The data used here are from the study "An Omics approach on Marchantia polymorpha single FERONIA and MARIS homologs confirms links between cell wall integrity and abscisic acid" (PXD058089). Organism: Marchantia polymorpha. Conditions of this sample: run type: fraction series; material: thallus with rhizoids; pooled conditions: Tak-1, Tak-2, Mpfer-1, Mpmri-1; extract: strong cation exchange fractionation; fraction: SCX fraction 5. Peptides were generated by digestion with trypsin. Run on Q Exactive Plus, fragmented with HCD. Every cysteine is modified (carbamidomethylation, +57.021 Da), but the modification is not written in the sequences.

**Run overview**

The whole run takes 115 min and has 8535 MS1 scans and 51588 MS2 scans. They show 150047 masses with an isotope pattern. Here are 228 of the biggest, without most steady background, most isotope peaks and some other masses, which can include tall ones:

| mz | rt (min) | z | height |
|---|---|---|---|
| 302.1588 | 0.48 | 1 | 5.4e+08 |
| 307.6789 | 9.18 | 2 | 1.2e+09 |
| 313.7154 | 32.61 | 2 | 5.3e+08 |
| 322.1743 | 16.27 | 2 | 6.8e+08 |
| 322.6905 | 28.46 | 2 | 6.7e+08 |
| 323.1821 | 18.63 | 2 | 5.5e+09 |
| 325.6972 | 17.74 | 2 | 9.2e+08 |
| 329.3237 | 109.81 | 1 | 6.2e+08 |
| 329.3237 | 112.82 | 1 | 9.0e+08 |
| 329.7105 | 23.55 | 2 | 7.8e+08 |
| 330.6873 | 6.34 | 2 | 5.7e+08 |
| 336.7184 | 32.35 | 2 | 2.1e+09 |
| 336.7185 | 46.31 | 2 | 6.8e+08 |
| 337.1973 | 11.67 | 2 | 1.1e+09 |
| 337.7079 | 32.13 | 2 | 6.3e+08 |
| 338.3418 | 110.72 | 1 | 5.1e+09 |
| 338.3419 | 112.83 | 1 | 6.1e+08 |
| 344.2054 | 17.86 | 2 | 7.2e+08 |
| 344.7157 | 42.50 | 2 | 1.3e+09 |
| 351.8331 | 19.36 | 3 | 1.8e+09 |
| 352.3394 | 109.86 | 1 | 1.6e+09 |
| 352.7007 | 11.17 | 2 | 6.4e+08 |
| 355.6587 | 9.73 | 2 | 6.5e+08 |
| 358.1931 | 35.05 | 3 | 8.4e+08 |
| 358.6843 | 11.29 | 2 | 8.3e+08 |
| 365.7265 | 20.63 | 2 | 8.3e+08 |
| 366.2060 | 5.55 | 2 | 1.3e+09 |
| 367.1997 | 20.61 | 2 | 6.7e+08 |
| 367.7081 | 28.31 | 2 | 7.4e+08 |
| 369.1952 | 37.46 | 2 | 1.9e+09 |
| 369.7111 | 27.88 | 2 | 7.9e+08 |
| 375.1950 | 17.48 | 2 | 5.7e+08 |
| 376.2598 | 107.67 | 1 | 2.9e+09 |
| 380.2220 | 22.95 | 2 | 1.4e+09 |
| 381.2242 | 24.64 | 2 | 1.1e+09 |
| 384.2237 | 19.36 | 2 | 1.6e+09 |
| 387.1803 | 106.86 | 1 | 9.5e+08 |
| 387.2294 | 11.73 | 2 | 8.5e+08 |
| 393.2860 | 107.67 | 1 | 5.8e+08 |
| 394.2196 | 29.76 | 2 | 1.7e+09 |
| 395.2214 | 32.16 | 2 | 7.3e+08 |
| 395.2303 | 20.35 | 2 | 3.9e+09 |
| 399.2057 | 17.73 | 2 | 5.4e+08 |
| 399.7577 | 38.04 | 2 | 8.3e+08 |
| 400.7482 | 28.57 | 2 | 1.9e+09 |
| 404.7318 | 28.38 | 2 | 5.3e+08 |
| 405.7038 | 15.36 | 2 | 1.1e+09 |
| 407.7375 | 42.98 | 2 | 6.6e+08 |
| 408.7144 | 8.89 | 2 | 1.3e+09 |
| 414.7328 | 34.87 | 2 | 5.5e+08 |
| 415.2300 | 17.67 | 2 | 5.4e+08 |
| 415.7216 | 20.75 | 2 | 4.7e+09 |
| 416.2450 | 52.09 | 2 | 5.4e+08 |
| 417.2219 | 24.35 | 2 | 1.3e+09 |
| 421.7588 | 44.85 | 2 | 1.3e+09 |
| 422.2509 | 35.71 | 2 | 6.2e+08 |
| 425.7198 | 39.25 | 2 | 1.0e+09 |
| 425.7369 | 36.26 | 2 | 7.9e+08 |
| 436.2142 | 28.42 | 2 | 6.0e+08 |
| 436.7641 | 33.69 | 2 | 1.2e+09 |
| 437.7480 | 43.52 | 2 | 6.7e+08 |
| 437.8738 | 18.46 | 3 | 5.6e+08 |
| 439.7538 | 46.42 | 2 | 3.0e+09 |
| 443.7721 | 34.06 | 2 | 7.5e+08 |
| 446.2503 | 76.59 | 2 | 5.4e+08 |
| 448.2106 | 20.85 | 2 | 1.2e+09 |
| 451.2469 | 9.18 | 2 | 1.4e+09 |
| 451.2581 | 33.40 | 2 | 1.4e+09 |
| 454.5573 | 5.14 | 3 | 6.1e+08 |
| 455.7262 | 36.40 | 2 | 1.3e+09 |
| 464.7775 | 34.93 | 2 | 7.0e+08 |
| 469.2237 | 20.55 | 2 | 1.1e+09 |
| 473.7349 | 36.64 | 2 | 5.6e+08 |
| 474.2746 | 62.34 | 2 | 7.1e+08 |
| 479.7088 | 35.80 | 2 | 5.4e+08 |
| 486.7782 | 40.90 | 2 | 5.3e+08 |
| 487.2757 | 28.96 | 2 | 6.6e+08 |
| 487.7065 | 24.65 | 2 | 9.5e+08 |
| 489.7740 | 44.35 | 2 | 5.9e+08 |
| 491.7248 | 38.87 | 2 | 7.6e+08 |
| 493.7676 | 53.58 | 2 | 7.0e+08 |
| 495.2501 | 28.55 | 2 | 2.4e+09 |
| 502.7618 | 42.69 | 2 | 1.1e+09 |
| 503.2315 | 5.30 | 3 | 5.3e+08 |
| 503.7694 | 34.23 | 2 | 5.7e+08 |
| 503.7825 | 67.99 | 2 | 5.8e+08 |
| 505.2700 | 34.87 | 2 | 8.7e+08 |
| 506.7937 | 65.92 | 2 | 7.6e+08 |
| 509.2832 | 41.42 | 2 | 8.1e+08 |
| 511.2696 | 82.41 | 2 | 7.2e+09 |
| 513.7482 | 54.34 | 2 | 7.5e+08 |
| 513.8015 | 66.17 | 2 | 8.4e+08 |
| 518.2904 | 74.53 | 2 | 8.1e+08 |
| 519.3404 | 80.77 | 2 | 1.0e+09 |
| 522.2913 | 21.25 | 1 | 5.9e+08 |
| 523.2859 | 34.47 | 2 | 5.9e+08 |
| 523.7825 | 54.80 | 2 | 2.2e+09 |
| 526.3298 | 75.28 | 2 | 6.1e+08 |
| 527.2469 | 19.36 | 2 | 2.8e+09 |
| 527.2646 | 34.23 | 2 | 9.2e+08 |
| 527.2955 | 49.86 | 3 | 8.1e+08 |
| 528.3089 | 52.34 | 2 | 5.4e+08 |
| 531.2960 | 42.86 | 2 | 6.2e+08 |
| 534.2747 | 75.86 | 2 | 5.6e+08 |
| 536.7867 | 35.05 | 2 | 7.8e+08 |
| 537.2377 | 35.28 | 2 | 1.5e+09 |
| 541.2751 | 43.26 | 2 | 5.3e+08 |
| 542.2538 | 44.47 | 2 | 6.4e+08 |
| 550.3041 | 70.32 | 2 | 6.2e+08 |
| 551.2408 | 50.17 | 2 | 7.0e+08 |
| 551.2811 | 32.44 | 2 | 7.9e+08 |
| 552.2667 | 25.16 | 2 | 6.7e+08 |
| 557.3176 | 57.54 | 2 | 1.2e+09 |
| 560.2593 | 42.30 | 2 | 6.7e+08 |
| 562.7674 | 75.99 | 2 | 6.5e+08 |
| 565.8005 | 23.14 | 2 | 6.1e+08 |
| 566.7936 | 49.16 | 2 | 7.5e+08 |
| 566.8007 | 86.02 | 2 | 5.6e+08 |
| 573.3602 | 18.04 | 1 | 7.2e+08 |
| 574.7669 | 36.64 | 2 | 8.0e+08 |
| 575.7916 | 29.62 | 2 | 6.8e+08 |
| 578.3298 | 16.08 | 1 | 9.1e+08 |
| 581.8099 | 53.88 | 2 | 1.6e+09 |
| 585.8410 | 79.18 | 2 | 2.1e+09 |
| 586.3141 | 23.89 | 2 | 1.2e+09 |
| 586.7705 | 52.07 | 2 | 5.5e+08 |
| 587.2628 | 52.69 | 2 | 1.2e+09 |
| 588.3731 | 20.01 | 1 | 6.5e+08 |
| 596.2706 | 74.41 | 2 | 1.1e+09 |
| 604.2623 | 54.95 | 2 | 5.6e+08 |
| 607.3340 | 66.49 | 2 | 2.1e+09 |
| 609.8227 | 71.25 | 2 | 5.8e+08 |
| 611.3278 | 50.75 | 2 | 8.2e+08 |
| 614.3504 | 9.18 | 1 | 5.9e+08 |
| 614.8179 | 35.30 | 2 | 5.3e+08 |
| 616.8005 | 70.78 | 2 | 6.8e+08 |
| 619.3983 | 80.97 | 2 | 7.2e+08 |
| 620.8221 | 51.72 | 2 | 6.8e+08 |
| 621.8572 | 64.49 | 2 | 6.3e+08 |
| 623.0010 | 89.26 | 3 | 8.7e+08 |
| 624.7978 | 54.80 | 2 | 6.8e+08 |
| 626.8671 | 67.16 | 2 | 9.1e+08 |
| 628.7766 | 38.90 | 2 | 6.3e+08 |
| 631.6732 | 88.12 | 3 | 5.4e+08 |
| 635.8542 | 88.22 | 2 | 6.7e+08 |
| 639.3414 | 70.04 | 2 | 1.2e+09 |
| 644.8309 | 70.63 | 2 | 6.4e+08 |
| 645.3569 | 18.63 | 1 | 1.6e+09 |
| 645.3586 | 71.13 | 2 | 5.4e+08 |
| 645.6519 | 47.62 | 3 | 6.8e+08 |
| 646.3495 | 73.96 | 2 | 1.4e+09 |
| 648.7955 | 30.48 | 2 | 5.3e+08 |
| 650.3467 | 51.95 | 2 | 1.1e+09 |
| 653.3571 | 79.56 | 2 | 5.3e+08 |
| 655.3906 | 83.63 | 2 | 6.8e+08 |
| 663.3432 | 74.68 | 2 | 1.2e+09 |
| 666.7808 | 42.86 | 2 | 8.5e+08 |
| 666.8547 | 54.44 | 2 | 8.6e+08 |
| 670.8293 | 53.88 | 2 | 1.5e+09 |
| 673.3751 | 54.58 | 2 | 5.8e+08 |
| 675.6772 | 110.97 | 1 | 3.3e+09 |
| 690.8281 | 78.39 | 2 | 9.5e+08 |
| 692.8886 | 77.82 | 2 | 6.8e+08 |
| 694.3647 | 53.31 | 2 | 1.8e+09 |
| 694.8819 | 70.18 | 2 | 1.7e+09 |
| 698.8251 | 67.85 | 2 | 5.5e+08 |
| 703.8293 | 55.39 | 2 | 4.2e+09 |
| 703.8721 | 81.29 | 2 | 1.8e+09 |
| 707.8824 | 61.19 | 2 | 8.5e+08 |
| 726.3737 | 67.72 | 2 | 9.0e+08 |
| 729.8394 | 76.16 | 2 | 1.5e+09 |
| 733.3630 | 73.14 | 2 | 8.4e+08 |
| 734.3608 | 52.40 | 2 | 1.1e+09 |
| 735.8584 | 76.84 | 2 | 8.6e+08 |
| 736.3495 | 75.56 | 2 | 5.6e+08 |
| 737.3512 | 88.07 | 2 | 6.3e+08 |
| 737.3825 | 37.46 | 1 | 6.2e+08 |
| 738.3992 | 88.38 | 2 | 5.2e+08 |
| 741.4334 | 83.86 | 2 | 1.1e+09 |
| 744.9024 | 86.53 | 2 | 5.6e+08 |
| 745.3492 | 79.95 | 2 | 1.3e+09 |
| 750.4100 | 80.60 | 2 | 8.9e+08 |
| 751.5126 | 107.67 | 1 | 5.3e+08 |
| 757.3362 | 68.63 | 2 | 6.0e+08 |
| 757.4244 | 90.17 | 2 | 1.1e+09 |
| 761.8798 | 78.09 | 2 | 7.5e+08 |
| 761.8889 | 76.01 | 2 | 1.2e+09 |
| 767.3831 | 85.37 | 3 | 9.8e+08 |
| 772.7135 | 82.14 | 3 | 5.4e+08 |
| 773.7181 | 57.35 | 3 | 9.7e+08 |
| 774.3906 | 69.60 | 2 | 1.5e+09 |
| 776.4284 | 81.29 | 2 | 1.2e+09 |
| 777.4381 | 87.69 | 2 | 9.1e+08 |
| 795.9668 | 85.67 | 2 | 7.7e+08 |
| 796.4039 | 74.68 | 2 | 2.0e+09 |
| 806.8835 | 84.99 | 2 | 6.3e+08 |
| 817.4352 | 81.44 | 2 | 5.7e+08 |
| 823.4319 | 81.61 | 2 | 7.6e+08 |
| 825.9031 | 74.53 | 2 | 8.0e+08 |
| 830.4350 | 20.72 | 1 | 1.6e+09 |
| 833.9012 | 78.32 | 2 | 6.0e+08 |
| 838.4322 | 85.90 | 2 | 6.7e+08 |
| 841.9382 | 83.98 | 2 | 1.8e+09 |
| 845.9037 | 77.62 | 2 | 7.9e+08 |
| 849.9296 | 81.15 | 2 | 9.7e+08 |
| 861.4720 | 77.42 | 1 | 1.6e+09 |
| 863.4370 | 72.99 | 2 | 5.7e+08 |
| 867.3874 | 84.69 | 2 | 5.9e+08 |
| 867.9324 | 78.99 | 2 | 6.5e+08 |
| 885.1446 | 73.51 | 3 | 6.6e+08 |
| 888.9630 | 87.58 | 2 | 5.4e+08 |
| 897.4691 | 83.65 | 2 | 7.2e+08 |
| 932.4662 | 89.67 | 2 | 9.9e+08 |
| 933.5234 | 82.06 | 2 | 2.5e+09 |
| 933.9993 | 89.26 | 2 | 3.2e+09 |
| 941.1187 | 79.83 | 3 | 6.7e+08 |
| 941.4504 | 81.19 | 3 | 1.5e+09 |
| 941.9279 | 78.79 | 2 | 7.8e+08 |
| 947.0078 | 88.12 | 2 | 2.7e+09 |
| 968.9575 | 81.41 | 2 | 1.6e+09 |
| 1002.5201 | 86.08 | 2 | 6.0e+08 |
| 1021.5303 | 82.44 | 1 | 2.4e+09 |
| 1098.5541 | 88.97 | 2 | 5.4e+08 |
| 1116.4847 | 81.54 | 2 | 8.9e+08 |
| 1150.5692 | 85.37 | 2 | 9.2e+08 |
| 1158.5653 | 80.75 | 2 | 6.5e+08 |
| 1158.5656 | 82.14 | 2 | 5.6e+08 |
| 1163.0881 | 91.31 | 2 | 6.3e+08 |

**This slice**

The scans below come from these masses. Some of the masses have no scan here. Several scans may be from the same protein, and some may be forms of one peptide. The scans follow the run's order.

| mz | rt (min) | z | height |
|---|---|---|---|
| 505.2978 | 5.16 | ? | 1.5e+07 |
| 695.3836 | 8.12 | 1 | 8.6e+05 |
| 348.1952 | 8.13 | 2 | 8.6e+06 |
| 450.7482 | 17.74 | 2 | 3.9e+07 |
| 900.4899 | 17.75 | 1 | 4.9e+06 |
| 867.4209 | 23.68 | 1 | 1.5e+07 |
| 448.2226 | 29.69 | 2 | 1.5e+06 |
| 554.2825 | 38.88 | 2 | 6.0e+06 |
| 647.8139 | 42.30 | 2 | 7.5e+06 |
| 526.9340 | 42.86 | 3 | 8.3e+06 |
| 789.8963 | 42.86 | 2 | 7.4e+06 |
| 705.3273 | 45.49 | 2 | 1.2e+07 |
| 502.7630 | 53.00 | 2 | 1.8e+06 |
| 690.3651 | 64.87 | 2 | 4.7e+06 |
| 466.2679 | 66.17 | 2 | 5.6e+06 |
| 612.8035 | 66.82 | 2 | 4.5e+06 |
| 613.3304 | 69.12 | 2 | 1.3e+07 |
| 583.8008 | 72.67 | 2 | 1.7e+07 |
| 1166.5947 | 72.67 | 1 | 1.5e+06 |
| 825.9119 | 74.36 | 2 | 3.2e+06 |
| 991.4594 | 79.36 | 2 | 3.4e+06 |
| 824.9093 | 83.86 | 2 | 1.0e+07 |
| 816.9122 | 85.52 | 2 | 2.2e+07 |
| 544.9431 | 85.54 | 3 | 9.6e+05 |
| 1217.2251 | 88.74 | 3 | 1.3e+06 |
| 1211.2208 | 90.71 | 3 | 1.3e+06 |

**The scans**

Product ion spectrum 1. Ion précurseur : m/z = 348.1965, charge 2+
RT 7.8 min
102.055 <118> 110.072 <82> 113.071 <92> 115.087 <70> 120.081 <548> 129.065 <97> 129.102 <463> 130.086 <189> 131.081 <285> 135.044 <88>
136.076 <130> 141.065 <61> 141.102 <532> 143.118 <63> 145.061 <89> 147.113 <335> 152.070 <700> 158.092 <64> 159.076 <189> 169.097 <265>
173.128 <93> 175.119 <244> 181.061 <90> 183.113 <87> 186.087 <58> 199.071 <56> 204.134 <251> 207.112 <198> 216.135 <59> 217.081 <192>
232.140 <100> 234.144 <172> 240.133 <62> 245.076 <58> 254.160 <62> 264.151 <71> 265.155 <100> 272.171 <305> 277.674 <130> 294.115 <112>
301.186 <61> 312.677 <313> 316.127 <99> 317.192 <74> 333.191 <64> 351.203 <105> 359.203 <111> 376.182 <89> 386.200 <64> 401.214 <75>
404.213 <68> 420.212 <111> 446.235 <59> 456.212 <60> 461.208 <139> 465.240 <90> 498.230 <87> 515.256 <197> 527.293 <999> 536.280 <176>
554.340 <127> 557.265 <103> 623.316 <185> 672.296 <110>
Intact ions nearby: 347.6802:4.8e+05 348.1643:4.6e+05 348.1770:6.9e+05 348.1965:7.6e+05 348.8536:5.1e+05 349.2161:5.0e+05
Fragment annotation: {"175.12": "y1 +R", "359.20": "y3 +PS", "527.29": "y5 +PA", "264.15": "y5²⁺", "312.68": "y6²⁺ +P", "169.10": "b2 +AP", "158.09": "y1-NH3", "207.11": "y4-NH3²⁺", "141.10": "a2"}
What it could be:
1) APPAPSR | 0.90

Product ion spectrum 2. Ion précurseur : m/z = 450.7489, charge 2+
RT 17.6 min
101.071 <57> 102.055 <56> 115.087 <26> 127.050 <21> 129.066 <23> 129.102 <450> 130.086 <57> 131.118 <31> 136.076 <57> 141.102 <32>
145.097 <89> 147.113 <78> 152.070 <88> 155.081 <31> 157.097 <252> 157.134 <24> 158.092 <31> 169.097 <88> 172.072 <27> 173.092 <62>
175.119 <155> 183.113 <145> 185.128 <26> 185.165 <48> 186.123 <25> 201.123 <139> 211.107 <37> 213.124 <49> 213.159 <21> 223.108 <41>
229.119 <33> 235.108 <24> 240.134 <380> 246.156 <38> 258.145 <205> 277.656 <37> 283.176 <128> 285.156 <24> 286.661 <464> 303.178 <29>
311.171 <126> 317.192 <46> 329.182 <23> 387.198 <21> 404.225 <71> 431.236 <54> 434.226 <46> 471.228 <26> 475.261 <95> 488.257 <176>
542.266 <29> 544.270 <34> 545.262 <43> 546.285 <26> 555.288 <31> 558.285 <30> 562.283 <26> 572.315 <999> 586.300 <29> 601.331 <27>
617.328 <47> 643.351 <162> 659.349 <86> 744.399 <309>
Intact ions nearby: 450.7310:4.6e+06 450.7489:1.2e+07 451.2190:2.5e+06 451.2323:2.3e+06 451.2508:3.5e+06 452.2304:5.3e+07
Fragment annotation: {"175.12": "y1 +R", "246.16": "y2 +A", "303.18": "y3 +G", "404.23": "y4 +T", "475.26": "y5 +A", "572.32": "y6 +P", "286.66": "y6²⁺", "643.35": "y7 +A", "744.40": "y8 +T", "157.10": "b2 +GV", "258.15": "b3 +T", "329.18": "b4 +A", "158.09": "y1-NH3", "387.20": "y4-NH3", "555.29": "y6-NH3", "277.66": "y6-H2O²⁺", "240.13": "b3-H2O", "311.17": "b4-H2O", "129.10": "a2", "101.07": "internal-GA-CO", "129.07": "internal-GA", "141.10": "internal-AP-CO", "145.10": "internal-TA-CO", "155.08": "internal-TA-H2O", "169.10": "internal-AP", "173.09": "internal-TA", "183.11": "internal-VT-H2O", "201.12": "internal-VT"}
What it could be:
1) GVTAPATGAR | 0.99

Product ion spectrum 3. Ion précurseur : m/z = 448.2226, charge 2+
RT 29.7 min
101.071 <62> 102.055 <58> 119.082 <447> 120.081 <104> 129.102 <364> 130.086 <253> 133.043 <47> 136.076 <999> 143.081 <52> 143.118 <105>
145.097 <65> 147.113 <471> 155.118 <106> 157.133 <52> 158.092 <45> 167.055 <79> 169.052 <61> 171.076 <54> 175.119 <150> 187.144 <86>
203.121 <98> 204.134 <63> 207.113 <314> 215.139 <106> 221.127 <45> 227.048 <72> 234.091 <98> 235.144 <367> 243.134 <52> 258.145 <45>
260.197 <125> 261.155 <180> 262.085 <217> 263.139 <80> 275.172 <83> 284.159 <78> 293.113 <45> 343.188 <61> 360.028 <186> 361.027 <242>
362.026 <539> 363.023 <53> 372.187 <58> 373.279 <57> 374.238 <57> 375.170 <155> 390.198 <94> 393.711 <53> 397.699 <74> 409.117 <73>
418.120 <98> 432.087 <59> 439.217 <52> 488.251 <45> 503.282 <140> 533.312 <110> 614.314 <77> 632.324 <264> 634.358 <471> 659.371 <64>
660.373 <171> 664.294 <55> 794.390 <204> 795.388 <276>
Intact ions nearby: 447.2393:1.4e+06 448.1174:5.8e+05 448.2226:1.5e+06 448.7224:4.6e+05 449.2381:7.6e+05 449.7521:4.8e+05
Fragment annotation: {"147.11": "y1 +K", "260.20": "y2 +L", "373.28": "y3 +L", "533.31": "y4 +C", "634.36": "y5 +T", "794.39": "y6 +C", "397.70": "y6²⁺", "262.09": "b2 +TC", "129.10": "y1-H2O", "130.09": "y1-NH3", "234.09": "a2", "439.22": "precursor-H2O²⁺", "375.17": "internal-TCL", "488.25": "internal-TCLL", "133.04": "immonium C(cam)"}
What it could be:
1) TCTCLLK | 0.99

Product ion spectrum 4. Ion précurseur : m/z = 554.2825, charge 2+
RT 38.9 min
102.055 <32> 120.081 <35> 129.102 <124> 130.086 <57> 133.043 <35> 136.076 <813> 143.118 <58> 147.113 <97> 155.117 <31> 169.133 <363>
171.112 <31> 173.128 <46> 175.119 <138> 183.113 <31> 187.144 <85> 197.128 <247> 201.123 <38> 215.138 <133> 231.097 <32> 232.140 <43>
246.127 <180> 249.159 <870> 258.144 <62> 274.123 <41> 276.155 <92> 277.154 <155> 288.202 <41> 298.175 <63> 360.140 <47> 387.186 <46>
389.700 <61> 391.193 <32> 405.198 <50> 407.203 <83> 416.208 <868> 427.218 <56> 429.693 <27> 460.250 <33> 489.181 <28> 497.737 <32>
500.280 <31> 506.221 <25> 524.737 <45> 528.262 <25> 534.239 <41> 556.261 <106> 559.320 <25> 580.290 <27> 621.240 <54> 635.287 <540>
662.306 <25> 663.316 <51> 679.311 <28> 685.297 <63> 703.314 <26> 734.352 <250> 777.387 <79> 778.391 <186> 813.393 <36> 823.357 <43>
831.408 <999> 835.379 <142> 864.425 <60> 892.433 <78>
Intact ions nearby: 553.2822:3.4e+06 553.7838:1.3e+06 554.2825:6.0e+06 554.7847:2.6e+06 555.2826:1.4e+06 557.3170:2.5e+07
Fragment annotation: {"147.11": "y1 +K", "276.16": "y2 +E", "405.20": "y3 +E", "534.24": "y4 +E", "635.29": "y5 +T", "734.35": "y6 +V", "831.41": "y7 +P", "416.21": "y7²⁺", "497.74": "y8²⁺ +Y", "277.15": "b2 +LY", "129.10": "y1-H2O", "130.09": "y1-NH3", "258.14": "y2-H2O", "387.19": "y3-H2O", "813.39": "y7-H2O", "407.20": "y7-H2O²⁺", "249.16": "a2", "169.13": "internal-PV-CO", "173.13": "internal-VT-CO", "183.11": "internal-VT-H2O", "197.13": "internal-PV", "201.12": "internal-VT", "231.10": "internal-TE", "298.18": "internal-PVT", "360.14": "internal-TEE", "427.22": "internal-PVTE", "489.18": "internal-TEEE", "556.26": "internal-PVTEE", "102.06": "immonium E", "136.08": "immonium Y"}
What it could be:
1) LYPVTEEEK | 0.99

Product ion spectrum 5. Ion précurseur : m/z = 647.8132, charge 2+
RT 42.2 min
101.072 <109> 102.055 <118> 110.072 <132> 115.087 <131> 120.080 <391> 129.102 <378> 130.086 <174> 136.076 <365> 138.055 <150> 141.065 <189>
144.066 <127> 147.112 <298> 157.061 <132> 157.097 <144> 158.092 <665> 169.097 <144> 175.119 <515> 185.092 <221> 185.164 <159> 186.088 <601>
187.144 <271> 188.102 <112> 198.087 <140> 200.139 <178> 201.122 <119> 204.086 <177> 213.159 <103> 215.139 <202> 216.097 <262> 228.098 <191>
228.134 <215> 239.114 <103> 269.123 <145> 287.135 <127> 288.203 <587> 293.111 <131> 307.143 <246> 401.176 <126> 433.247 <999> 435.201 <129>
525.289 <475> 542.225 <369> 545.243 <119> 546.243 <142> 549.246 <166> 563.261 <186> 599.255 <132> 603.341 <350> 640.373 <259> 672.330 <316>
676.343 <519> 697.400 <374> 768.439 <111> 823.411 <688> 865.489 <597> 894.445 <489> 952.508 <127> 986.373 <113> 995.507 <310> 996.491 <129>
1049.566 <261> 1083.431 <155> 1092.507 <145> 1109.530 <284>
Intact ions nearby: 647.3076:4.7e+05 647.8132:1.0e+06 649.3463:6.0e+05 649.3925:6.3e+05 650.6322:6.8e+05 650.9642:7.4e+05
Fragment annotation: {"147.11": "y1 +K", "307.14": "y2 +C", "435.20": "y3 +Q", "563.26": "y4 +Q", "676.34": "y5 +L", "823.41": "y6 +F", "894.45": "y7 +A", "995.51": "y8 +T", "1109.53": "y9 +N", "186.09": "b2 +NA", "401.18": "b4 +NT", "129.10": "y1-H2O", "130.09": "y1-NH3", "546.24": "y4-NH3", "1092.51": "y9-NH3", "158.09": "a2", "269.12": "internal-ANT-H2O", "287.14": "internal-ANT", "433.25": "internal-TAFL", "101.07": "immonium Q", "120.08": "immonium F"}
What it could be:
1) NANTAFLQQCK | 0.99

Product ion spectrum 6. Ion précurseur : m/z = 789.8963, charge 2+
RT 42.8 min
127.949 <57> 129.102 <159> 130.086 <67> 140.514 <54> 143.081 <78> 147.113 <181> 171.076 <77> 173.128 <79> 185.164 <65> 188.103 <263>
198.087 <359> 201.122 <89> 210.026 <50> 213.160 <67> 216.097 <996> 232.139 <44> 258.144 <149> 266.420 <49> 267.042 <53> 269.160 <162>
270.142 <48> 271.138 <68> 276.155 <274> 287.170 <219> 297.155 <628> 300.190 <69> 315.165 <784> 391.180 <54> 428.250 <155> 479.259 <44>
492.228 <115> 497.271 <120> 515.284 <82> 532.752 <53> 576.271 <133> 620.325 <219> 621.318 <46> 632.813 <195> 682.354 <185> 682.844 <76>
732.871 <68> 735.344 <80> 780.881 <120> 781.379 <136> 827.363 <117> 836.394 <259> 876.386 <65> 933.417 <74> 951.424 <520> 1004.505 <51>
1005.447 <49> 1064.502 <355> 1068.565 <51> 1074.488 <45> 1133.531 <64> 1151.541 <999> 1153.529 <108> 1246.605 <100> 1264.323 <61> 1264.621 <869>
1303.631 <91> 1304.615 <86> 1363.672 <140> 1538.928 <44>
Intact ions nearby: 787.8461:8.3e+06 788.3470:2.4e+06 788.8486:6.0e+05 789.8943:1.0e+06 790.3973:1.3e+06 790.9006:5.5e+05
Fragment annotation: {"147.11": "y1 +K", "276.16": "y2 +E", "391.18": "y3 +D", "492.23": "y4 +T", "620.33": "y5 +K", "735.34": "y6 +D", "836.39": "y7 +T", "951.42": "y8 +D", "1064.50": "y9 +I", "532.75": "y9²⁺", "1151.54": "y10 +S", "576.27": "y10²⁺", "1264.62": "y11 +L", "632.81": "y11²⁺", "682.35": "y12²⁺ +V", "732.87": "y13²⁺ +T", "216.10": "b2 +NT", "315.17": "b3 +V", "428.25": "b4 +L", "515.28": "b5 +S", "1303.63": "b12", "129.10": "y1-H2O", "130.09": "y1-NH3", "258.14": "y2-H2O", "933.42": "y8-H2O", "1133.53": "y10-H2O", "1246.61": "y11-H2O", "198.09": "b2-H2O", "297.16": "b3-H2O", "497.27": "b5-H2O", "188.10": "a2", "287.17": "a3", "780.88": "precursor-H2O²⁺", "781.38": "precursor-NH3²⁺", "173.13": "internal-TV-CO", "185.16": "internal-VL-CO", "201.12": "internal-TV", "213.16": "internal-VL", "300.19": "internal-VLS"}
What it could be:
1) NTVLSIDTDKTDEK | 0.99

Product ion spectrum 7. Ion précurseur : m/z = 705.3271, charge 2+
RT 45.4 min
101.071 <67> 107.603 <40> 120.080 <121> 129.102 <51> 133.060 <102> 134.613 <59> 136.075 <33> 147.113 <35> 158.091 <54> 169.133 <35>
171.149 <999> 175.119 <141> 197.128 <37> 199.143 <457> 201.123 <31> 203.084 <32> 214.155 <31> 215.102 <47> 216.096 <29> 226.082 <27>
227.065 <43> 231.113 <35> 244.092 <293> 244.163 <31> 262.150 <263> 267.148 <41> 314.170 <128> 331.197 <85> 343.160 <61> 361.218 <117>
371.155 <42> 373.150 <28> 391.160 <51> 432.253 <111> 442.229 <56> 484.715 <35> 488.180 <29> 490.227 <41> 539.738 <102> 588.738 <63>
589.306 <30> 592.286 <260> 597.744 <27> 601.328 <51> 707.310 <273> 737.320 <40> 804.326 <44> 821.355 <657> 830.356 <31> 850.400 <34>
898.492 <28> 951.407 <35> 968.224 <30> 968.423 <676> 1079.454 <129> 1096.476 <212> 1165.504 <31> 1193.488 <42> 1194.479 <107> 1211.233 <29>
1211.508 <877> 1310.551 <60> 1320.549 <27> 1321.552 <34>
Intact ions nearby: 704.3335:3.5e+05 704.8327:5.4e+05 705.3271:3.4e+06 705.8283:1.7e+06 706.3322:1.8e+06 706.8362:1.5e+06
Fragment annotation: {"175.12": "y1 +R", "262.15": "y2 +S", "361.22": "y3 +V", "432.25": "y4 +A", "592.29": "y5 +C", "707.31": "y6 +D", "821.36": "y7 +N", "968.42": "y8 +F", "484.72": "y8²⁺", "1096.48": "y9 +Q", "1211.51": "y10 +D", "199.14": "b2 +VV", "314.17": "b3 +D", "442.23": "b4 +Q", "158.09": "y1-NH3", "804.33": "y7-NH3", "1079.45": "y9-NH3", "539.74": "y9-H2O²⁺", "1193.49": "y10-H2O", "1194.48": "y10-NH3", "597.74": "y10-NH3²⁺", "171.15": "a2", "215.10": "internal-VD", "216.10": "internal-DQ-CO", "244.09": "internal-DQ", "343.16": "internal-VDQ", "391.16": "internal-DQF", "490.23": "internal-VDQF", "101.07": "immonium Q", "120.08": "immonium F"}
What it could be:
1) VVDQFNDCAVSR | 0.99

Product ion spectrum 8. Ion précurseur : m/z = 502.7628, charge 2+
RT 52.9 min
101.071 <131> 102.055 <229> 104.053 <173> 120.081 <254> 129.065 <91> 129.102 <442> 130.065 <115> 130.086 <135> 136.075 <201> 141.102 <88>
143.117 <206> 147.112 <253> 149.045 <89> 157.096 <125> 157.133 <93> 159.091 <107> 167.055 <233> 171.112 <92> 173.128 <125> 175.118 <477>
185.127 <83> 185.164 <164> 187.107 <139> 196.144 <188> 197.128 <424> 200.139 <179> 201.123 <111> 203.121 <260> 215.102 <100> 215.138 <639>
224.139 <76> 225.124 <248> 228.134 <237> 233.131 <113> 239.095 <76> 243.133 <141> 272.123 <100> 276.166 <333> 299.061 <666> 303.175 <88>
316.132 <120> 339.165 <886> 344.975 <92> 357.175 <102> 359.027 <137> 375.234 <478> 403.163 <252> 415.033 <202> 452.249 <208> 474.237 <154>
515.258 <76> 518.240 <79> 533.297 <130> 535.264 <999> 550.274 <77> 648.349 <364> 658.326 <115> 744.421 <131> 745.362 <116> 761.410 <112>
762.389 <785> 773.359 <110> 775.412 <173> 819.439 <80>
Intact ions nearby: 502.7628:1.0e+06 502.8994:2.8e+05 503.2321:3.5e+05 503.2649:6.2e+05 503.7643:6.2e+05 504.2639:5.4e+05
Fragment annotation: {"175.12": "y1 +R", "276.17": "y2 +T", "375.23": "y3 +V", "535.26": "y4 +C", "648.35": "y5 +L", "762.39": "y6 +N", "243.13": "b2 +EL", "357.18": "b3 +N", "518.24": "y4-NH3", "745.36": "y6-NH3", "225.12": "b2-H2O", "339.17": "b3-H2O", "452.25": "b4-H2O", "102.06": "a1", "215.14": "a2", "173.13": "internal-VT-CO", "200.14": "internal-LN-CO", "201.12": "internal-VT", "228.13": "internal-LN", "474.24": "internal-LCVT"}
What it could be:
1) ELNLCVTR | 0.99

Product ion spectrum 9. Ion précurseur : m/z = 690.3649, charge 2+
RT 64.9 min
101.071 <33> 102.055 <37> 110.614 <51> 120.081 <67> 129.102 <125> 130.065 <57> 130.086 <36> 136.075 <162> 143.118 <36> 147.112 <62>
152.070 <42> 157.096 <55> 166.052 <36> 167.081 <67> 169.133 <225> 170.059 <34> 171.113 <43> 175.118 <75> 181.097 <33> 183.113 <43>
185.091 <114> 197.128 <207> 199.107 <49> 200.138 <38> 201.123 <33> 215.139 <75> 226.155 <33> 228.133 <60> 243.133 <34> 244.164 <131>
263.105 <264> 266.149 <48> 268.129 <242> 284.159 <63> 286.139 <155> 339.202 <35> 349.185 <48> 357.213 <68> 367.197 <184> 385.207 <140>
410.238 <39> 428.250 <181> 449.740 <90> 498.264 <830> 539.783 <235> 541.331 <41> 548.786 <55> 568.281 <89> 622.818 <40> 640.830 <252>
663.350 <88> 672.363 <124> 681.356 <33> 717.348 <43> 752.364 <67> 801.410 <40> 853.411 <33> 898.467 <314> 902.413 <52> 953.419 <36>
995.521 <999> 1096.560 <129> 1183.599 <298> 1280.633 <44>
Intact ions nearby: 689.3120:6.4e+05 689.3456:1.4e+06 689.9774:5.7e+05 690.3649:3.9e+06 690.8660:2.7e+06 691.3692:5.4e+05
Fragment annotation: {"147.11": "y1 +K", "244.16": "y2 +P", "428.25": "y4 +PS", "541.33": "y5 +L", "801.41": "y7 +EM", "898.47": "y8 +P", "449.74": "y8²⁺", "995.52": "y9 +P", "498.26": "y9²⁺", "1096.56": "y10 +T", "548.79": "y10²⁺", "1183.60": "y11 +S", "640.83": "y12²⁺ +P", "197.13": "b2 +VP", "284.16": "b3 +S", "385.21": "b4 +T", "129.10": "y1-H2O", "130.09": "y1-NH3", "226.16": "y2-H2O", "410.24": "y4-H2O", "539.78": "y10-H2O²⁺", "266.15": "b3-H2O", "367.20": "b4-H2O", "169.13": "a2", "357.21": "a4", "681.36": "precursor-H2O²⁺", "157.10": "internal-PS-CO", "167.08": "internal-PS-H2O", "171.11": "internal-TP-CO", "181.10": "internal-TP-H2O", "185.09": "internal-PS", "199.11": "internal-TP", "268.13": "internal-PST-H2O", "286.14": "internal-PST", "568.28": "internal-PPEML", "102.06": "immonium E"}
What it could be:
1) VPSTPPEMLPSPK | 0.99

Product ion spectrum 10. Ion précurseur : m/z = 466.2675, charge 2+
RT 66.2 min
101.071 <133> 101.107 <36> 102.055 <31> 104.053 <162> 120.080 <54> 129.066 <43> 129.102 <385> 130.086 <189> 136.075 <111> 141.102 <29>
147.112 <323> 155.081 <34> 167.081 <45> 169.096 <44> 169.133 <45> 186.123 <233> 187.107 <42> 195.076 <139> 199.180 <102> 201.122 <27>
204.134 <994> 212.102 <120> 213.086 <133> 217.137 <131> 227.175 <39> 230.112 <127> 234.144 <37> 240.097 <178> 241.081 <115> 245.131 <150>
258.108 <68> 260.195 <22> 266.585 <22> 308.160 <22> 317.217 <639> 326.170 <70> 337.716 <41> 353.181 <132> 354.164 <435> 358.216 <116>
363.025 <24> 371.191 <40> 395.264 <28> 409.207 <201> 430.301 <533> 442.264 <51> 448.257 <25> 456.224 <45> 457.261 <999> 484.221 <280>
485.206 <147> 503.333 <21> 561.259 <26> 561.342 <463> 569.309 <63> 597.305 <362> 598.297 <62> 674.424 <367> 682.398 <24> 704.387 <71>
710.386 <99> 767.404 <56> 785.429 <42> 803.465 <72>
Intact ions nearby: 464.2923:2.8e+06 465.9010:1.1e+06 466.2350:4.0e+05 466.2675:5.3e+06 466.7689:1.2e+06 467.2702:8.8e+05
Fragment annotation: {"147.11": "y1 +K", "204.13": "y2 +G", "317.22": "y3 +L", "430.30": "y4 +L", "561.34": "y5 +M", "674.42": "y6 +L", "337.72": "y6²⁺", "803.47": "y7 +E", "258.11": "b2 +QE", "371.19": "b3 +L", "129.10": "y1-H2O", "130.09": "y1-NH3", "186.12": "y2-H2O", "187.11": "y2-NH3", "240.10": "b2-H2O", "241.08": "b2-NH3", "353.18": "b3-H2O", "354.16": "b3-NH3", "484.22": "b4-H2O", "485.21": "b4-NH3", "597.31": "b5-H2O", "710.39": "b6-H2O", "767.40": "b7-H2O", "101.07": "a1", "230.11": "a2", "457.26": "precursor-H2O²⁺", "199.18": "internal-LL-CO", "217.14": "internal-LM-CO", "227.18": "internal-LL", "245.13": "internal-LM", "358.22": "internal-LML", "101.11": "immonium K", "102.06": "immonium E", "104.05": "immonium M"}
What it could be:
1) QELMLLGK | 0.99

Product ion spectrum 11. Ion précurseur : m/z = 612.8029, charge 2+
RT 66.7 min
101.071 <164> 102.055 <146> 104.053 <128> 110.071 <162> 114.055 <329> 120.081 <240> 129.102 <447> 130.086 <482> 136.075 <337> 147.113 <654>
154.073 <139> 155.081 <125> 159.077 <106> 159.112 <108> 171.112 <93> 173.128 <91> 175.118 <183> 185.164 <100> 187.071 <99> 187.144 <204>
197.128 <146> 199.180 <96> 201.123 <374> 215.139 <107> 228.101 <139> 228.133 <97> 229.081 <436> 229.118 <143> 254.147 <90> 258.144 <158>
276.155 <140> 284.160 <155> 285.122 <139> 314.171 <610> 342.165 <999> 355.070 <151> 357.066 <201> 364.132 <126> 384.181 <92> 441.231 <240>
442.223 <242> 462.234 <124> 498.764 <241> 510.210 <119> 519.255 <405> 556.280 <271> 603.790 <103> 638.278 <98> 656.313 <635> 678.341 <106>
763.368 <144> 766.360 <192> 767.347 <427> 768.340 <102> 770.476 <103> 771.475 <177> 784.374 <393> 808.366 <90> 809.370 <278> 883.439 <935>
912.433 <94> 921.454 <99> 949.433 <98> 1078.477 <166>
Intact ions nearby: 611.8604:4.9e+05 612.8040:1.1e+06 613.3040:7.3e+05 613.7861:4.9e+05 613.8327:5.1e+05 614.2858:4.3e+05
Fragment annotation: {"147.11": "y1 +K", "276.16": "y2 +E", "462.23": "y3 +W", "519.26": "y4 +G", "656.31": "y5 +H", "784.37": "y6 +Q", "883.44": "y7 +V", "442.22": "y7²⁺", "498.76": "y8²⁺ +I", "556.28": "y9²⁺ +D", "114.06": "b1 +[Acetyl]-A", "229.08": "b2 +D", "342.17": "b3 +I", "441.23": "b4 +V", "763.37": "b7 +QHG", "129.10": "y1-H2O", "130.09": "y1-NH3", "258.14": "y2-H2O", "766.36": "y6-H2O", "767.35": "y6-NH3", "384.18": "y6-NH3²⁺", "314.17": "a3", "201.12": "internal-DI-CO", "228.13": "internal-VQ", "229.12": "internal-DI", "510.21": "internal-HGWE", "101.07": "immonium Q", "102.06": "immonium E", "110.07": "immonium H"}
What it could be:
1) [Acetyl]-ADIVQHGWEK | 0.99

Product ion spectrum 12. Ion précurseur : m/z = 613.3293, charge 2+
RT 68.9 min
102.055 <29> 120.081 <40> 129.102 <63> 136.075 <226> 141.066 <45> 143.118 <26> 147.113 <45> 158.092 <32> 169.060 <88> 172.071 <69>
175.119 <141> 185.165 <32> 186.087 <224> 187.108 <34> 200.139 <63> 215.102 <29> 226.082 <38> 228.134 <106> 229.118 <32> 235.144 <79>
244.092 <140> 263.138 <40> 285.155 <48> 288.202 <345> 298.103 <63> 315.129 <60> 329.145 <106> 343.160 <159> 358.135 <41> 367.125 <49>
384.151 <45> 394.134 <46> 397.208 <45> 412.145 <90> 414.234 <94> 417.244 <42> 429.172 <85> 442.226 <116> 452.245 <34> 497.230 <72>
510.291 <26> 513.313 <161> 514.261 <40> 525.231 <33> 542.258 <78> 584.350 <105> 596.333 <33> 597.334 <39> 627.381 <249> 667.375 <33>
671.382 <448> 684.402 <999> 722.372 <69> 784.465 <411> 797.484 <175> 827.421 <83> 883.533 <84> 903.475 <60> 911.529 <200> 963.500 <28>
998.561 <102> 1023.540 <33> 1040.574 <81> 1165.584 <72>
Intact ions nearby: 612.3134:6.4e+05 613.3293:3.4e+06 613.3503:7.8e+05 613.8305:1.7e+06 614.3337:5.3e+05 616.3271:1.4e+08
Fragment annotation: {"175.12": "y1 +R", "288.20": "y2 +L", "417.24": "y3 +E", "627.38": "y5 +PL", "684.40": "y6 +G", "797.48": "y7 +I", "911.53": "y8 +N", "1040.57": "y9 +E", "186.09": "b2 +AN", "315.13": "b3 +E", "429.17": "b4 +N", "542.26": "b5 +I", "667.38": "y6-NH3", "1023.54": "y9-NH3", "169.06": "b2-NH3", "298.10": "b3-NH3", "412.15": "b4-NH3", "525.23": "b5-NH3", "158.09": "a2", "514.26": "a5", "200.14": "internal-NI-CO", "226.08": "internal-NE-H2O", "228.13": "internal-NI", "244.09": "internal-NE", "285.16": "internal-NIG", "358.14": "internal-NEN", "397.21": "internal-GPLE", "102.06": "immonium E"}
What it could be:
1) ANENIGPLELR | 0.99

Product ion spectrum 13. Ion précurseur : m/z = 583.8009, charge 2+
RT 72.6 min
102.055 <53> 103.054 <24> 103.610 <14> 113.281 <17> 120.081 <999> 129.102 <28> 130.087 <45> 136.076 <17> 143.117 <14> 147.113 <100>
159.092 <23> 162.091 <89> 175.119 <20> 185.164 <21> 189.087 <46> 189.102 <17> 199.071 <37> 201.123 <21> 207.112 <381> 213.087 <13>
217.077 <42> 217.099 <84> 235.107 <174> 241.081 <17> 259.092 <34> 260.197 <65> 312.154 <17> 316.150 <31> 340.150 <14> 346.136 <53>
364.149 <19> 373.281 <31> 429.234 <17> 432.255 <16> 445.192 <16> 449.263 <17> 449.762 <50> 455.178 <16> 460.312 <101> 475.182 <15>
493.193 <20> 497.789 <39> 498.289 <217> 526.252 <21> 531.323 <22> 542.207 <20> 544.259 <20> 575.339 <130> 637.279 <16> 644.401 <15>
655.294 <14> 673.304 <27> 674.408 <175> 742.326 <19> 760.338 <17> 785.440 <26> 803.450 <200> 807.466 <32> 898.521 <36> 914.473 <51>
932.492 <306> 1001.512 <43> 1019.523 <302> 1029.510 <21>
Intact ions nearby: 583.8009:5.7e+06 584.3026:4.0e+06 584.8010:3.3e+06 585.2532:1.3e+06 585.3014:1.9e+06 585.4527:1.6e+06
Fragment annotation: {"147.11": "y1 +K", "260.20": "y2 +I", "373.28": "y3 +L", "460.31": "y4 +S", "575.34": "y5 +D", "674.41": "y6 +V", "803.45": "y7 +E", "932.49": "y8 +E", "1019.52": "y9 +S", "235.11": "b2 +FS", "364.15": "b3 +E", "493.19": "b4 +E", "129.10": "y1-H2O", "130.09": "y1-NH3", "785.44": "y7-H2O", "914.47": "y8-H2O", "1001.51": "y9-H2O", "217.10": "b2-H2O", "346.14": "b3-H2O", "475.18": "b4-H2O", "207.11": "a2", "201.12": "internal-SL", "241.08": "internal-EE-H2O", "259.09": "internal-EE", "316.15": "internal-DSL", "429.23": "internal-DSLI", "445.19": "internal-SEEV", "102.06": "immonium E", "120.08": "immonium F"}
What it could be:
1) FSEEVDSLIK | 0.99

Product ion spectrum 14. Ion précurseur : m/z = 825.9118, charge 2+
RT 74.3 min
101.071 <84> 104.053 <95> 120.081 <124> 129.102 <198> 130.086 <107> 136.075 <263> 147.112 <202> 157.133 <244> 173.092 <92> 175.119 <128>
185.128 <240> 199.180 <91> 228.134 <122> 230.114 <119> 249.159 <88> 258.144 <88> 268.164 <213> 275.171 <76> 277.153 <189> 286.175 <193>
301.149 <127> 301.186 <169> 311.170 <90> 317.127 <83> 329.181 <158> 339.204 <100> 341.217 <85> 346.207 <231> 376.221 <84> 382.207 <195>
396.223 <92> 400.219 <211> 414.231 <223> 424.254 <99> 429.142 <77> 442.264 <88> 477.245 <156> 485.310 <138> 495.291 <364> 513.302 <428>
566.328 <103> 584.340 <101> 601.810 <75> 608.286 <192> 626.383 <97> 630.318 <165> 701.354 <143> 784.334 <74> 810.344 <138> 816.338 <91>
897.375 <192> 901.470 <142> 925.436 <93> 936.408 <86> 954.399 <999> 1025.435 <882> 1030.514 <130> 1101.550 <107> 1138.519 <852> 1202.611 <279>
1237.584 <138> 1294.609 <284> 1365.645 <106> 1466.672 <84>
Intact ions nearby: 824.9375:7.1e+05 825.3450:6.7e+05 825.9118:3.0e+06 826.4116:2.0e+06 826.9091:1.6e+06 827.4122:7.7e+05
Fragment annotation: {"147.11": "y1 +K", "275.17": "y2 +Q", "346.21": "y3 +A", "477.25": "y4 +M", "608.29": "y5 +M", "810.34": "y7 +SD", "897.38": "y8 +S", "954.40": "y9 +G", "1025.44": "y10 +A", "1138.52": "y11 +L", "1237.58": "y12 +V", "1294.61": "y13 +G", "1365.65": "y14 +A", "185.13": "b2 +AI", "286.18": "b3 +T", "414.23": "b5 +AG", "513.30": "b6 +V", "626.38": "b7 +L", "129.10": "y1-H2O", "130.09": "y1-NH3", "258.14": "y2-NH3", "329.18": "y3-NH3", "268.16": "b3-H2O", "339.20": "b4-H2O", "396.22": "b5-H2O", "495.29": "b6-H2O", "157.13": "a2", "173.09": "internal-TA", "228.13": "internal-AGV", "230.11": "internal-TAG", "341.22": "internal-AGVL", "101.07": "immonium Q", "104.05": "immonium M"}
What it could be:
1) AITAGVLAGSSDMMAQK | 0.99
Looks chimeric with: SVDFTAESLAPEAASR (2+, m/z 825.90): y1 175.12, y6 630.32, y7 701.35, y9 901.47, y10 1030.51, y11 1101.55

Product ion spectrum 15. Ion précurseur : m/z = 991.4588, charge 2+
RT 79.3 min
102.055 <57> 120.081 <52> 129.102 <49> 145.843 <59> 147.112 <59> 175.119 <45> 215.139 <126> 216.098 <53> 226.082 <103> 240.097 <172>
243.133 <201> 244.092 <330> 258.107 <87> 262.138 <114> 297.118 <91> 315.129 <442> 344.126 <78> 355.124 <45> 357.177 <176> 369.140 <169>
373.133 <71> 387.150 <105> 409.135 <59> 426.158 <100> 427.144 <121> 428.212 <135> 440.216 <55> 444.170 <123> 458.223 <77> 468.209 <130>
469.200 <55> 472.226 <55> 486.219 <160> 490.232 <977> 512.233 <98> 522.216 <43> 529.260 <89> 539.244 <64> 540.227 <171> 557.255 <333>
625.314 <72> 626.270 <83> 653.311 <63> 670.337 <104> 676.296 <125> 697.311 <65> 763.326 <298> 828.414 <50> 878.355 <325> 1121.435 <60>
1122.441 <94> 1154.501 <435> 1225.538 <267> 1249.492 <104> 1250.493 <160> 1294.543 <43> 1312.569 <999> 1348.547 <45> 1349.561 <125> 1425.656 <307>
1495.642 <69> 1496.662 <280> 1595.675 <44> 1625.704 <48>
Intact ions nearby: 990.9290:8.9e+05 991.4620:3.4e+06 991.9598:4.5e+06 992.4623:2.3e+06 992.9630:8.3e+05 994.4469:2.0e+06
Fragment annotation: {"147.11": "y1 +K", "262.14": "y2 +D", "490.23": "y4 +PM", "676.30": "y6 +GE", "763.33": "y7 +S", "878.36": "y8 +D", "1154.50": "y10 +YI", "1225.54": "y11 +A", "1312.57": "y12 +S", "1425.66": "y13 +I", "243.13": "b2 +LE", "357.18": "b3 +N", "486.22": "b4 +E", "557.26": "b5 +A", "670.34": "b6 +I", "828.41": "b8 +SA", "129.10": "y1-H2O", "472.23": "y4-H2O", "468.21": "b4-H2O", "539.24": "b5-H2O", "540.23": "b5-NH3", "653.31": "b6-NH3", "215.14": "a2", "458.22": "a4", "529.26": "a5", "216.10": "internal-EN-CO", "226.08": "internal-EN-H2O", "244.09": "internal-EN", "297.12": "internal-NEA-H2O", "315.13": "internal-NEA", "344.13": "internal-PMD", "355.12": "internal-ENE-H2O", "373.13": "internal-ENE", "428.21": "internal-NEAI", "444.17": "internal-ENEA", "102.06": "immonium E"}
What it could be:
1) LENEAISAYIDSGEPMDK | 0.99

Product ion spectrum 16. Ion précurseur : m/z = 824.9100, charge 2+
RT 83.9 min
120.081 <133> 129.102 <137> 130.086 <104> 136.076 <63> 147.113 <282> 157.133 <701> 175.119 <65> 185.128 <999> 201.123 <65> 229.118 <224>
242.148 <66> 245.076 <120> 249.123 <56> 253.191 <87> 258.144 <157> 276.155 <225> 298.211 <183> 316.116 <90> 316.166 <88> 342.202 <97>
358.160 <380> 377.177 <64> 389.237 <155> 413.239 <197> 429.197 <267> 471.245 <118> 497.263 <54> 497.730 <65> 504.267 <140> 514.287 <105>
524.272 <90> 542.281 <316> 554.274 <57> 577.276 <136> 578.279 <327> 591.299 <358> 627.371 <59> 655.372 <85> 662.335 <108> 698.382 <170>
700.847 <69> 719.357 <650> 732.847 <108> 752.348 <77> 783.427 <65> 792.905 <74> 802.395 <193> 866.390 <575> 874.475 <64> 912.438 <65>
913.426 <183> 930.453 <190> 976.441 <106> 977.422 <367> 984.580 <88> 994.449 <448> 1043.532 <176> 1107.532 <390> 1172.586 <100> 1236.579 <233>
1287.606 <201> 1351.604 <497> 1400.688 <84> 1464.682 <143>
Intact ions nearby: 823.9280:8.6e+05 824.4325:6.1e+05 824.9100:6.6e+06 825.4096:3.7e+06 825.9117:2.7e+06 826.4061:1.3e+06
Fragment annotation: {"147.11": "y1 +K", "276.16": "y2 +E", "389.24": "y3 +I", "504.27": "y4 +D", "591.30": "y5 +S", "662.34": "y6 +A", "719.36": "y7 +G", "866.39": "y8 +M[Oxidation]", "994.45": "y9 +Q", "497.73": "y9²⁺", "1107.53": "y10 +L", "554.27": "y10²⁺", "1236.58": "y11 +E", "1351.60": "y12 +D", "1464.68": "y13 +L", "732.85": "y13²⁺", "185.13": "b2 +AL", "298.21": "b3 +L", "413.24": "b4 +D", "542.28": "b5 +E", "655.37": "b6 +L", "783.43": "b7 +Q", "930.45": "b8 +M[Oxidation]", "129.10": "y1-H2O", "130.09": "y1-NH3", "258.14": "y2-H2O", "802.40": "y8-CH4SO", "976.44": "y9-H2O", "977.42": "y9-NH3", "1043.53": "y10-CH4SO", "1172.59": "y11-CH4SO", "1287.61": "y12-CH4SO", "1400.69": "y13-CH4SO", "700.85": "y13-CH4SO²⁺", "524.27": "b5-H2O", "912.44": "b8-H2O", "913.43": "b8-NH3", "157.13": "a2", "514.29": "a5", "627.37": "a6", "792.91": "precursor-CH4SO²⁺", "201.12": "internal-LD-CO", "229.12": "internal-LD", "242.15": "internal-LQ", "245.08": "internal-DE", "342.20": "internal-LLD", "358.16": "internal-LDE", "471.25": "internal-LLDE"}
What it could be:
1) ALLDELQM[Oxidation]GASDIEK | 0.99

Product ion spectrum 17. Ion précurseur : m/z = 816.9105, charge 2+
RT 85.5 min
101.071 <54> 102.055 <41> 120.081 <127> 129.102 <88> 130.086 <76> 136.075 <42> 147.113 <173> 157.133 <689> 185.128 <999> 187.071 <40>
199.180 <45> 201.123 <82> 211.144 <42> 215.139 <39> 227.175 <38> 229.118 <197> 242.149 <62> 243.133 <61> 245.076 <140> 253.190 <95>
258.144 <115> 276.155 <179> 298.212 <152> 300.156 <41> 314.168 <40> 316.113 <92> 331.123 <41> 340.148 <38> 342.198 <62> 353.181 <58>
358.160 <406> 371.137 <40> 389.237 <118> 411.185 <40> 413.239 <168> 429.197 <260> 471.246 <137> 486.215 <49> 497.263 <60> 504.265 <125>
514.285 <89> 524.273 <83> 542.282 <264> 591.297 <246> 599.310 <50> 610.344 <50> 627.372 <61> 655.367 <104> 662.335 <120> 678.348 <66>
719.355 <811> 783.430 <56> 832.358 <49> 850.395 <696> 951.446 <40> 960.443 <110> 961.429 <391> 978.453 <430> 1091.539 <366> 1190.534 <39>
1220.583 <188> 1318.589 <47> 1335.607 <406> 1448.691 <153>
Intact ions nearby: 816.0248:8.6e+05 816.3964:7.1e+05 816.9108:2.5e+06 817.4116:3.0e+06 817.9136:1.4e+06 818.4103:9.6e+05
Against scan 16, this peptide measures about 16.00 Da lighter. Recurring here: scan 16's b7, y1, y2, y3, y4, y5, y6 and y7. Shifted by that mass: that scan's y8 to 850.40, y9 to 978.45, y10 to 1091.54, y11 to 1220.58, y12 to 1335.61.
Fragment annotation: {"147.11": "y1 +K", "276.16": "y2 +E", "389.24": "y3 +I", "504.27": "y4 +D", "591.30": "y5 +S", "662.34": "y6 +A", "719.36": "y7 +G", "850.40": "y8 +M", "978.45": "y9 +Q", "1091.54": "y10 +L", "1220.58": "y11 +E", "1335.61": "y12 +D", "1448.69": "y13 +L", "185.13": "b2 +AL", "298.21": "b3 +L", "413.24": "b4 +D", "542.28": "b5 +E", "655.37": "b6 +L", "783.43": "b7 +Q", "129.10": "y1-H2O", "130.09": "y1-NH3", "258.14": "y2-H2O", "960.44": "y9-H2O", "961.43": "y9-NH3", "1318.59": "y12-NH3", "524.27": "b5-H2O", "157.13": "a2", "514.29": "a5", "627.37": "a6", "199.18": "internal-LL-CO", "201.12": "internal-LD-CO", "215.14": "internal-EL-CO", "227.18": "internal-LL", "229.12": "internal-LD", "242.15": "internal-LQ", "243.13": "internal-EL", "245.08": "internal-DE", "331.12": "internal-GASD", "340.15": "internal-LDE-H2O", "358.16": "internal-LDE", "471.25": "internal-LLDE", "486.22": "internal-DELQ", "101.07": "immonium Q", "102.06": "immonium E"}
What it could be:
1) ALLDELQMGASDIEK | 0.99

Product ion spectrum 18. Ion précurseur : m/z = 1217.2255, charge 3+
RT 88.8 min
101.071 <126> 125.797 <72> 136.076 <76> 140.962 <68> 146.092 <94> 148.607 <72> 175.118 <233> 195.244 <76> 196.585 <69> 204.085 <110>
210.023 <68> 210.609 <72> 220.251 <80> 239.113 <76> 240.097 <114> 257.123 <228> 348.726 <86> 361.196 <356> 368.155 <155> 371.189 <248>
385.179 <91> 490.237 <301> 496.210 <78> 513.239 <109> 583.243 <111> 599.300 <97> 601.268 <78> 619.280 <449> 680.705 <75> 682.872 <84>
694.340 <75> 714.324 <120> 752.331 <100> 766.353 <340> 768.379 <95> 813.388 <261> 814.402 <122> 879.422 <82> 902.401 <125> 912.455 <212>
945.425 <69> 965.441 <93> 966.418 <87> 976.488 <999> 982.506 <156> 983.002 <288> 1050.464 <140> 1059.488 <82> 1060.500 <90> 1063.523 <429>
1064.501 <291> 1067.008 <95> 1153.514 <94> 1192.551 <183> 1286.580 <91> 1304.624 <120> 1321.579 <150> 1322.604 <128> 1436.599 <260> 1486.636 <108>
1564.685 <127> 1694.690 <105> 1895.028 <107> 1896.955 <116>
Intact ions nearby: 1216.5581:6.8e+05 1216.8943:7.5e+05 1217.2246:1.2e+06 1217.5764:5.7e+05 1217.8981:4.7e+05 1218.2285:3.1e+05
Fragment annotation: {"175.12": "y1 +R", "361.20": "y2 +W", "490.24": "y3 +E", "619.28": "y4 +E", "766.35": "y5 +F", "879.42": "y6 +L", "976.49": "y7 +P", "1063.52": "y8 +S", "1192.55": "y9 +E", "1321.58": "y10 +E", "1436.60": "y11 +D", "1564.69": "y12 +Q", "371.19": "b3 +LEQ", "599.30": "b5 +LD", "714.32": "b6 +D", "813.39": "b7 +V", "912.46": "b8 +V", "1059.49": "b9 +M[Oxidation]", "601.27": "y4-H2O", "902.40": "y14-NH3²⁺", "966.42": "y15-NH3²⁺", "1286.58": "y20-NH3²⁺", "257.12": "internal-QQ", "385.18": "internal-QQQ", "513.24": "internal-QQQQ", "101.07": "immonium Q", "1060.50": "b9 M+1"}
What it could be:
1) LEQLDDVVM[Oxidation]QQQQQQQQQDEESPLFEEWR selected as M+2 | 0.90

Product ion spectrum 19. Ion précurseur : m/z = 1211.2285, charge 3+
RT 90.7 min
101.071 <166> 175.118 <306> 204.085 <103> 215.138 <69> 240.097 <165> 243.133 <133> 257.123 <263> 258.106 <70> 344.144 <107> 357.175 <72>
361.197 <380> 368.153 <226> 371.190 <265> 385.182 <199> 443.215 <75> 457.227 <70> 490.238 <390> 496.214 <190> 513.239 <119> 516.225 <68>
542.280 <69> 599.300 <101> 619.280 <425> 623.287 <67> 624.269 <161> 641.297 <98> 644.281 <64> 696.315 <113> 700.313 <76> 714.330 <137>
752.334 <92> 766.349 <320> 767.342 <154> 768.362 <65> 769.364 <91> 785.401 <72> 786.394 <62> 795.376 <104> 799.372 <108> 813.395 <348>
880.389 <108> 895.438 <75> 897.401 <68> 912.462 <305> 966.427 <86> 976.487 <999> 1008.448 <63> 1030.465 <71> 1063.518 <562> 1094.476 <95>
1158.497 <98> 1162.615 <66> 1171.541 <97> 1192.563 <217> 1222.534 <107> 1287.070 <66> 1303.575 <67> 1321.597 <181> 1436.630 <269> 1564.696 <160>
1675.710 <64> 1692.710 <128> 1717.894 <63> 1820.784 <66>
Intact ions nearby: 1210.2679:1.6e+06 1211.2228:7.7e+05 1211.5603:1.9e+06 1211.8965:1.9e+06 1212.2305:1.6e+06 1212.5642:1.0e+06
Fragment annotation: {"175.12": "y1 +R", "361.20": "y2 +W", "490.24": "y3 +E", "619.28": "y4 +E", "766.35": "y5 +F", "976.49": "y7 +PL", "1063.52": "y8 +S", "1192.56": "y9 +E", "1321.60": "y10 +E", "1436.63": "y11 +D", "1564.70": "y12 +Q", "1820.78": "y14 +QQ", "243.13": "b2 +LE", "371.19": "b3 +Q", "599.30": "b5 +LD", "714.33": "b6 +D", "813.40": "b7 +V", "912.46": "b8 +V", "1303.58": "y10-H2O", "1675.71": "y13-NH3", "966.43": "y15-NH3²⁺", "1094.48": "y17-NH3²⁺", "1158.50": "y18-NH3²⁺", "1222.53": "y19-NH3²⁺", "696.32": "b6-H2O", "795.38": "b7-H2O", "895.44": "b8-NH3", "215.14": "a2", "785.40": "a7", "240.10": "internal-EQ-H2O", "257.12": "internal-QQ", "258.11": "internal-EQ", "344.14": "internal-LDD", "357.18": "internal-QLD", "385.18": "internal-QQQ", "513.24": "internal-QQQQ", "101.07": "immonium Q"}
What it could be:
1) LEQLDDVVMQQQQQQQQQDEESPLFEEWR | 0.99

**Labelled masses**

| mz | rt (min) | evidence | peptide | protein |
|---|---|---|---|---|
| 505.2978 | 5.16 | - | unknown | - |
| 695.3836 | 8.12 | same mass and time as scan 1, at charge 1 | APPAPSR | Serine/threonine protein phosphatase 2A regulatory subunit (A0AAF6AVI6) |
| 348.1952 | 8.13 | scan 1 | APPAPSR | Serine/threonine protein phosphatase 2A regulatory subunit (A0AAF6AVI6) |
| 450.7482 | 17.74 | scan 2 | GVTAPATGAR | Serine/threonine protein phosphatase 2A regulatory subunit (A0AAF6AVI6) |
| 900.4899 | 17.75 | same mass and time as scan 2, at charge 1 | GVTAPATGAR | Serine/threonine protein phosphatase 2A regulatory subunit (A0AAF6AVI6) |
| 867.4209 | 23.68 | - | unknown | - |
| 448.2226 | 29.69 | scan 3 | TCTCLLK | VDE lipocalin domain-containing protein (A0A176VKS1) |
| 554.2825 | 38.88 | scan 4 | LYPVTEEEK | Uncharacterized protein (A0A176W0I5) |
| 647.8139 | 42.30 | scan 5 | NANTAFLQQCK | Uncharacterized protein (A0A176W0I5) |
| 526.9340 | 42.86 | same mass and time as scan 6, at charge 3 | NTVLSIDTDKTDEK | Uncharacterized protein (A0A176W0I5) |
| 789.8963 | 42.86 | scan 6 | NTVLSIDTDKTDEK | Uncharacterized protein (A0A176W0I5) |
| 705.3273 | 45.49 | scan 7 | VVDQFNDCAVSR | VDE lipocalin domain-containing protein (A0A176VKS1) |
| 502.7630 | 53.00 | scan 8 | ELNLCVTR | Uncharacterized protein (A0A176W0I5) |
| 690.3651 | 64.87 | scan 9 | VPSTPPEMLPSPK | Uncharacterized protein (A0A176W0I5) |
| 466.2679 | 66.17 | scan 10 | QELMLLGK | VDE lipocalin domain-containing protein (A0A176VKS1) |
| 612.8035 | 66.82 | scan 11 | [Acetyl]-ADIVQHGWEK | Peroxisomal membrane protein PMP22 (A0A176VFB4) |
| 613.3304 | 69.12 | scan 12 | ANENIGPLELR | Uncharacterized protein (A0A176W0I5) |
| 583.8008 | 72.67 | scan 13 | FSEEVDSLIK | Maf-like protein (A0AAF6BR17) |
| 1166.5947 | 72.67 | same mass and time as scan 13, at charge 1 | FSEEVDSLIK | Maf-like protein (A0AAF6BR17) |
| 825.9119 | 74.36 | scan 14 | AITAGVLAGSSDMMAQK | Peroxisomal membrane protein PMP22 (A0A176VFB4) |
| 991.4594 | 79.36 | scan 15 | LENEAISAYIDSGEPMDK | Maf-like protein (A0AAF6BR17) |
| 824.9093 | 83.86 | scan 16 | ALLDELQM[Oxidation]GASDIEK | VDE lipocalin domain-containing protein (A0A176VKS1) |
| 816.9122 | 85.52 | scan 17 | ALLDELQMGASDIEK | VDE lipocalin domain-containing protein (A0A176VKS1) |
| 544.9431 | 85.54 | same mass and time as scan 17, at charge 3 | ALLDELQMGASDIEK | VDE lipocalin domain-containing protein (A0A176VKS1) |
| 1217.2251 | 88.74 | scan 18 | LEQLDDVVM[Oxidation]QQQQQQQQQDEESPLFEEWR selected as M+2 | Uncharacterized protein (A0A176W0I5) |
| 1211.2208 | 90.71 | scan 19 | LEQLDDVVMQQQQQQQQQDEESPLFEEWR | Uncharacterized protein (A0A176W0I5) |

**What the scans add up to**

- Scans 1 and 2: 2 peptides of Serine/threonine protein phosphatase 2A regulatory subunit (Mp_1g29380, A0AAF6AVI6). These scans cover residues 58-74 of its 554 residues.
- Scans 3, 7, 10, 16 and 17: 4 peptides of VDE lipocalin domain-containing protein (AXG93_2024s1050, A0A176VKS1). These scans cover residues 173-179, 225-236, 453-460 and 482-496 of its 508 residues.
- Scans 4, 5, 6, 8, 9, 12, 18 and 19: 7 peptides of Uncharacterized protein (AXG93_4542s1010, A0A176W0I5). These scans cover residues 161-189, 221-231, 290-298, 527-548, 617-627 and 704-716 of its 720 residues.
- Scans 11 and 14: 2 peptides of Peroxisomal membrane protein PMP22 (AXG93_2062s1440, A0A176VFB4). These scans cover residues 2-11 and 25-41 of its 188 residues.
- Scans 13 and 15: 2 peptides of Maf-like protein (Mp_6g11840, A0AAF6BR17). These scans cover residues 154-171 and 203-212 of its 225 residues.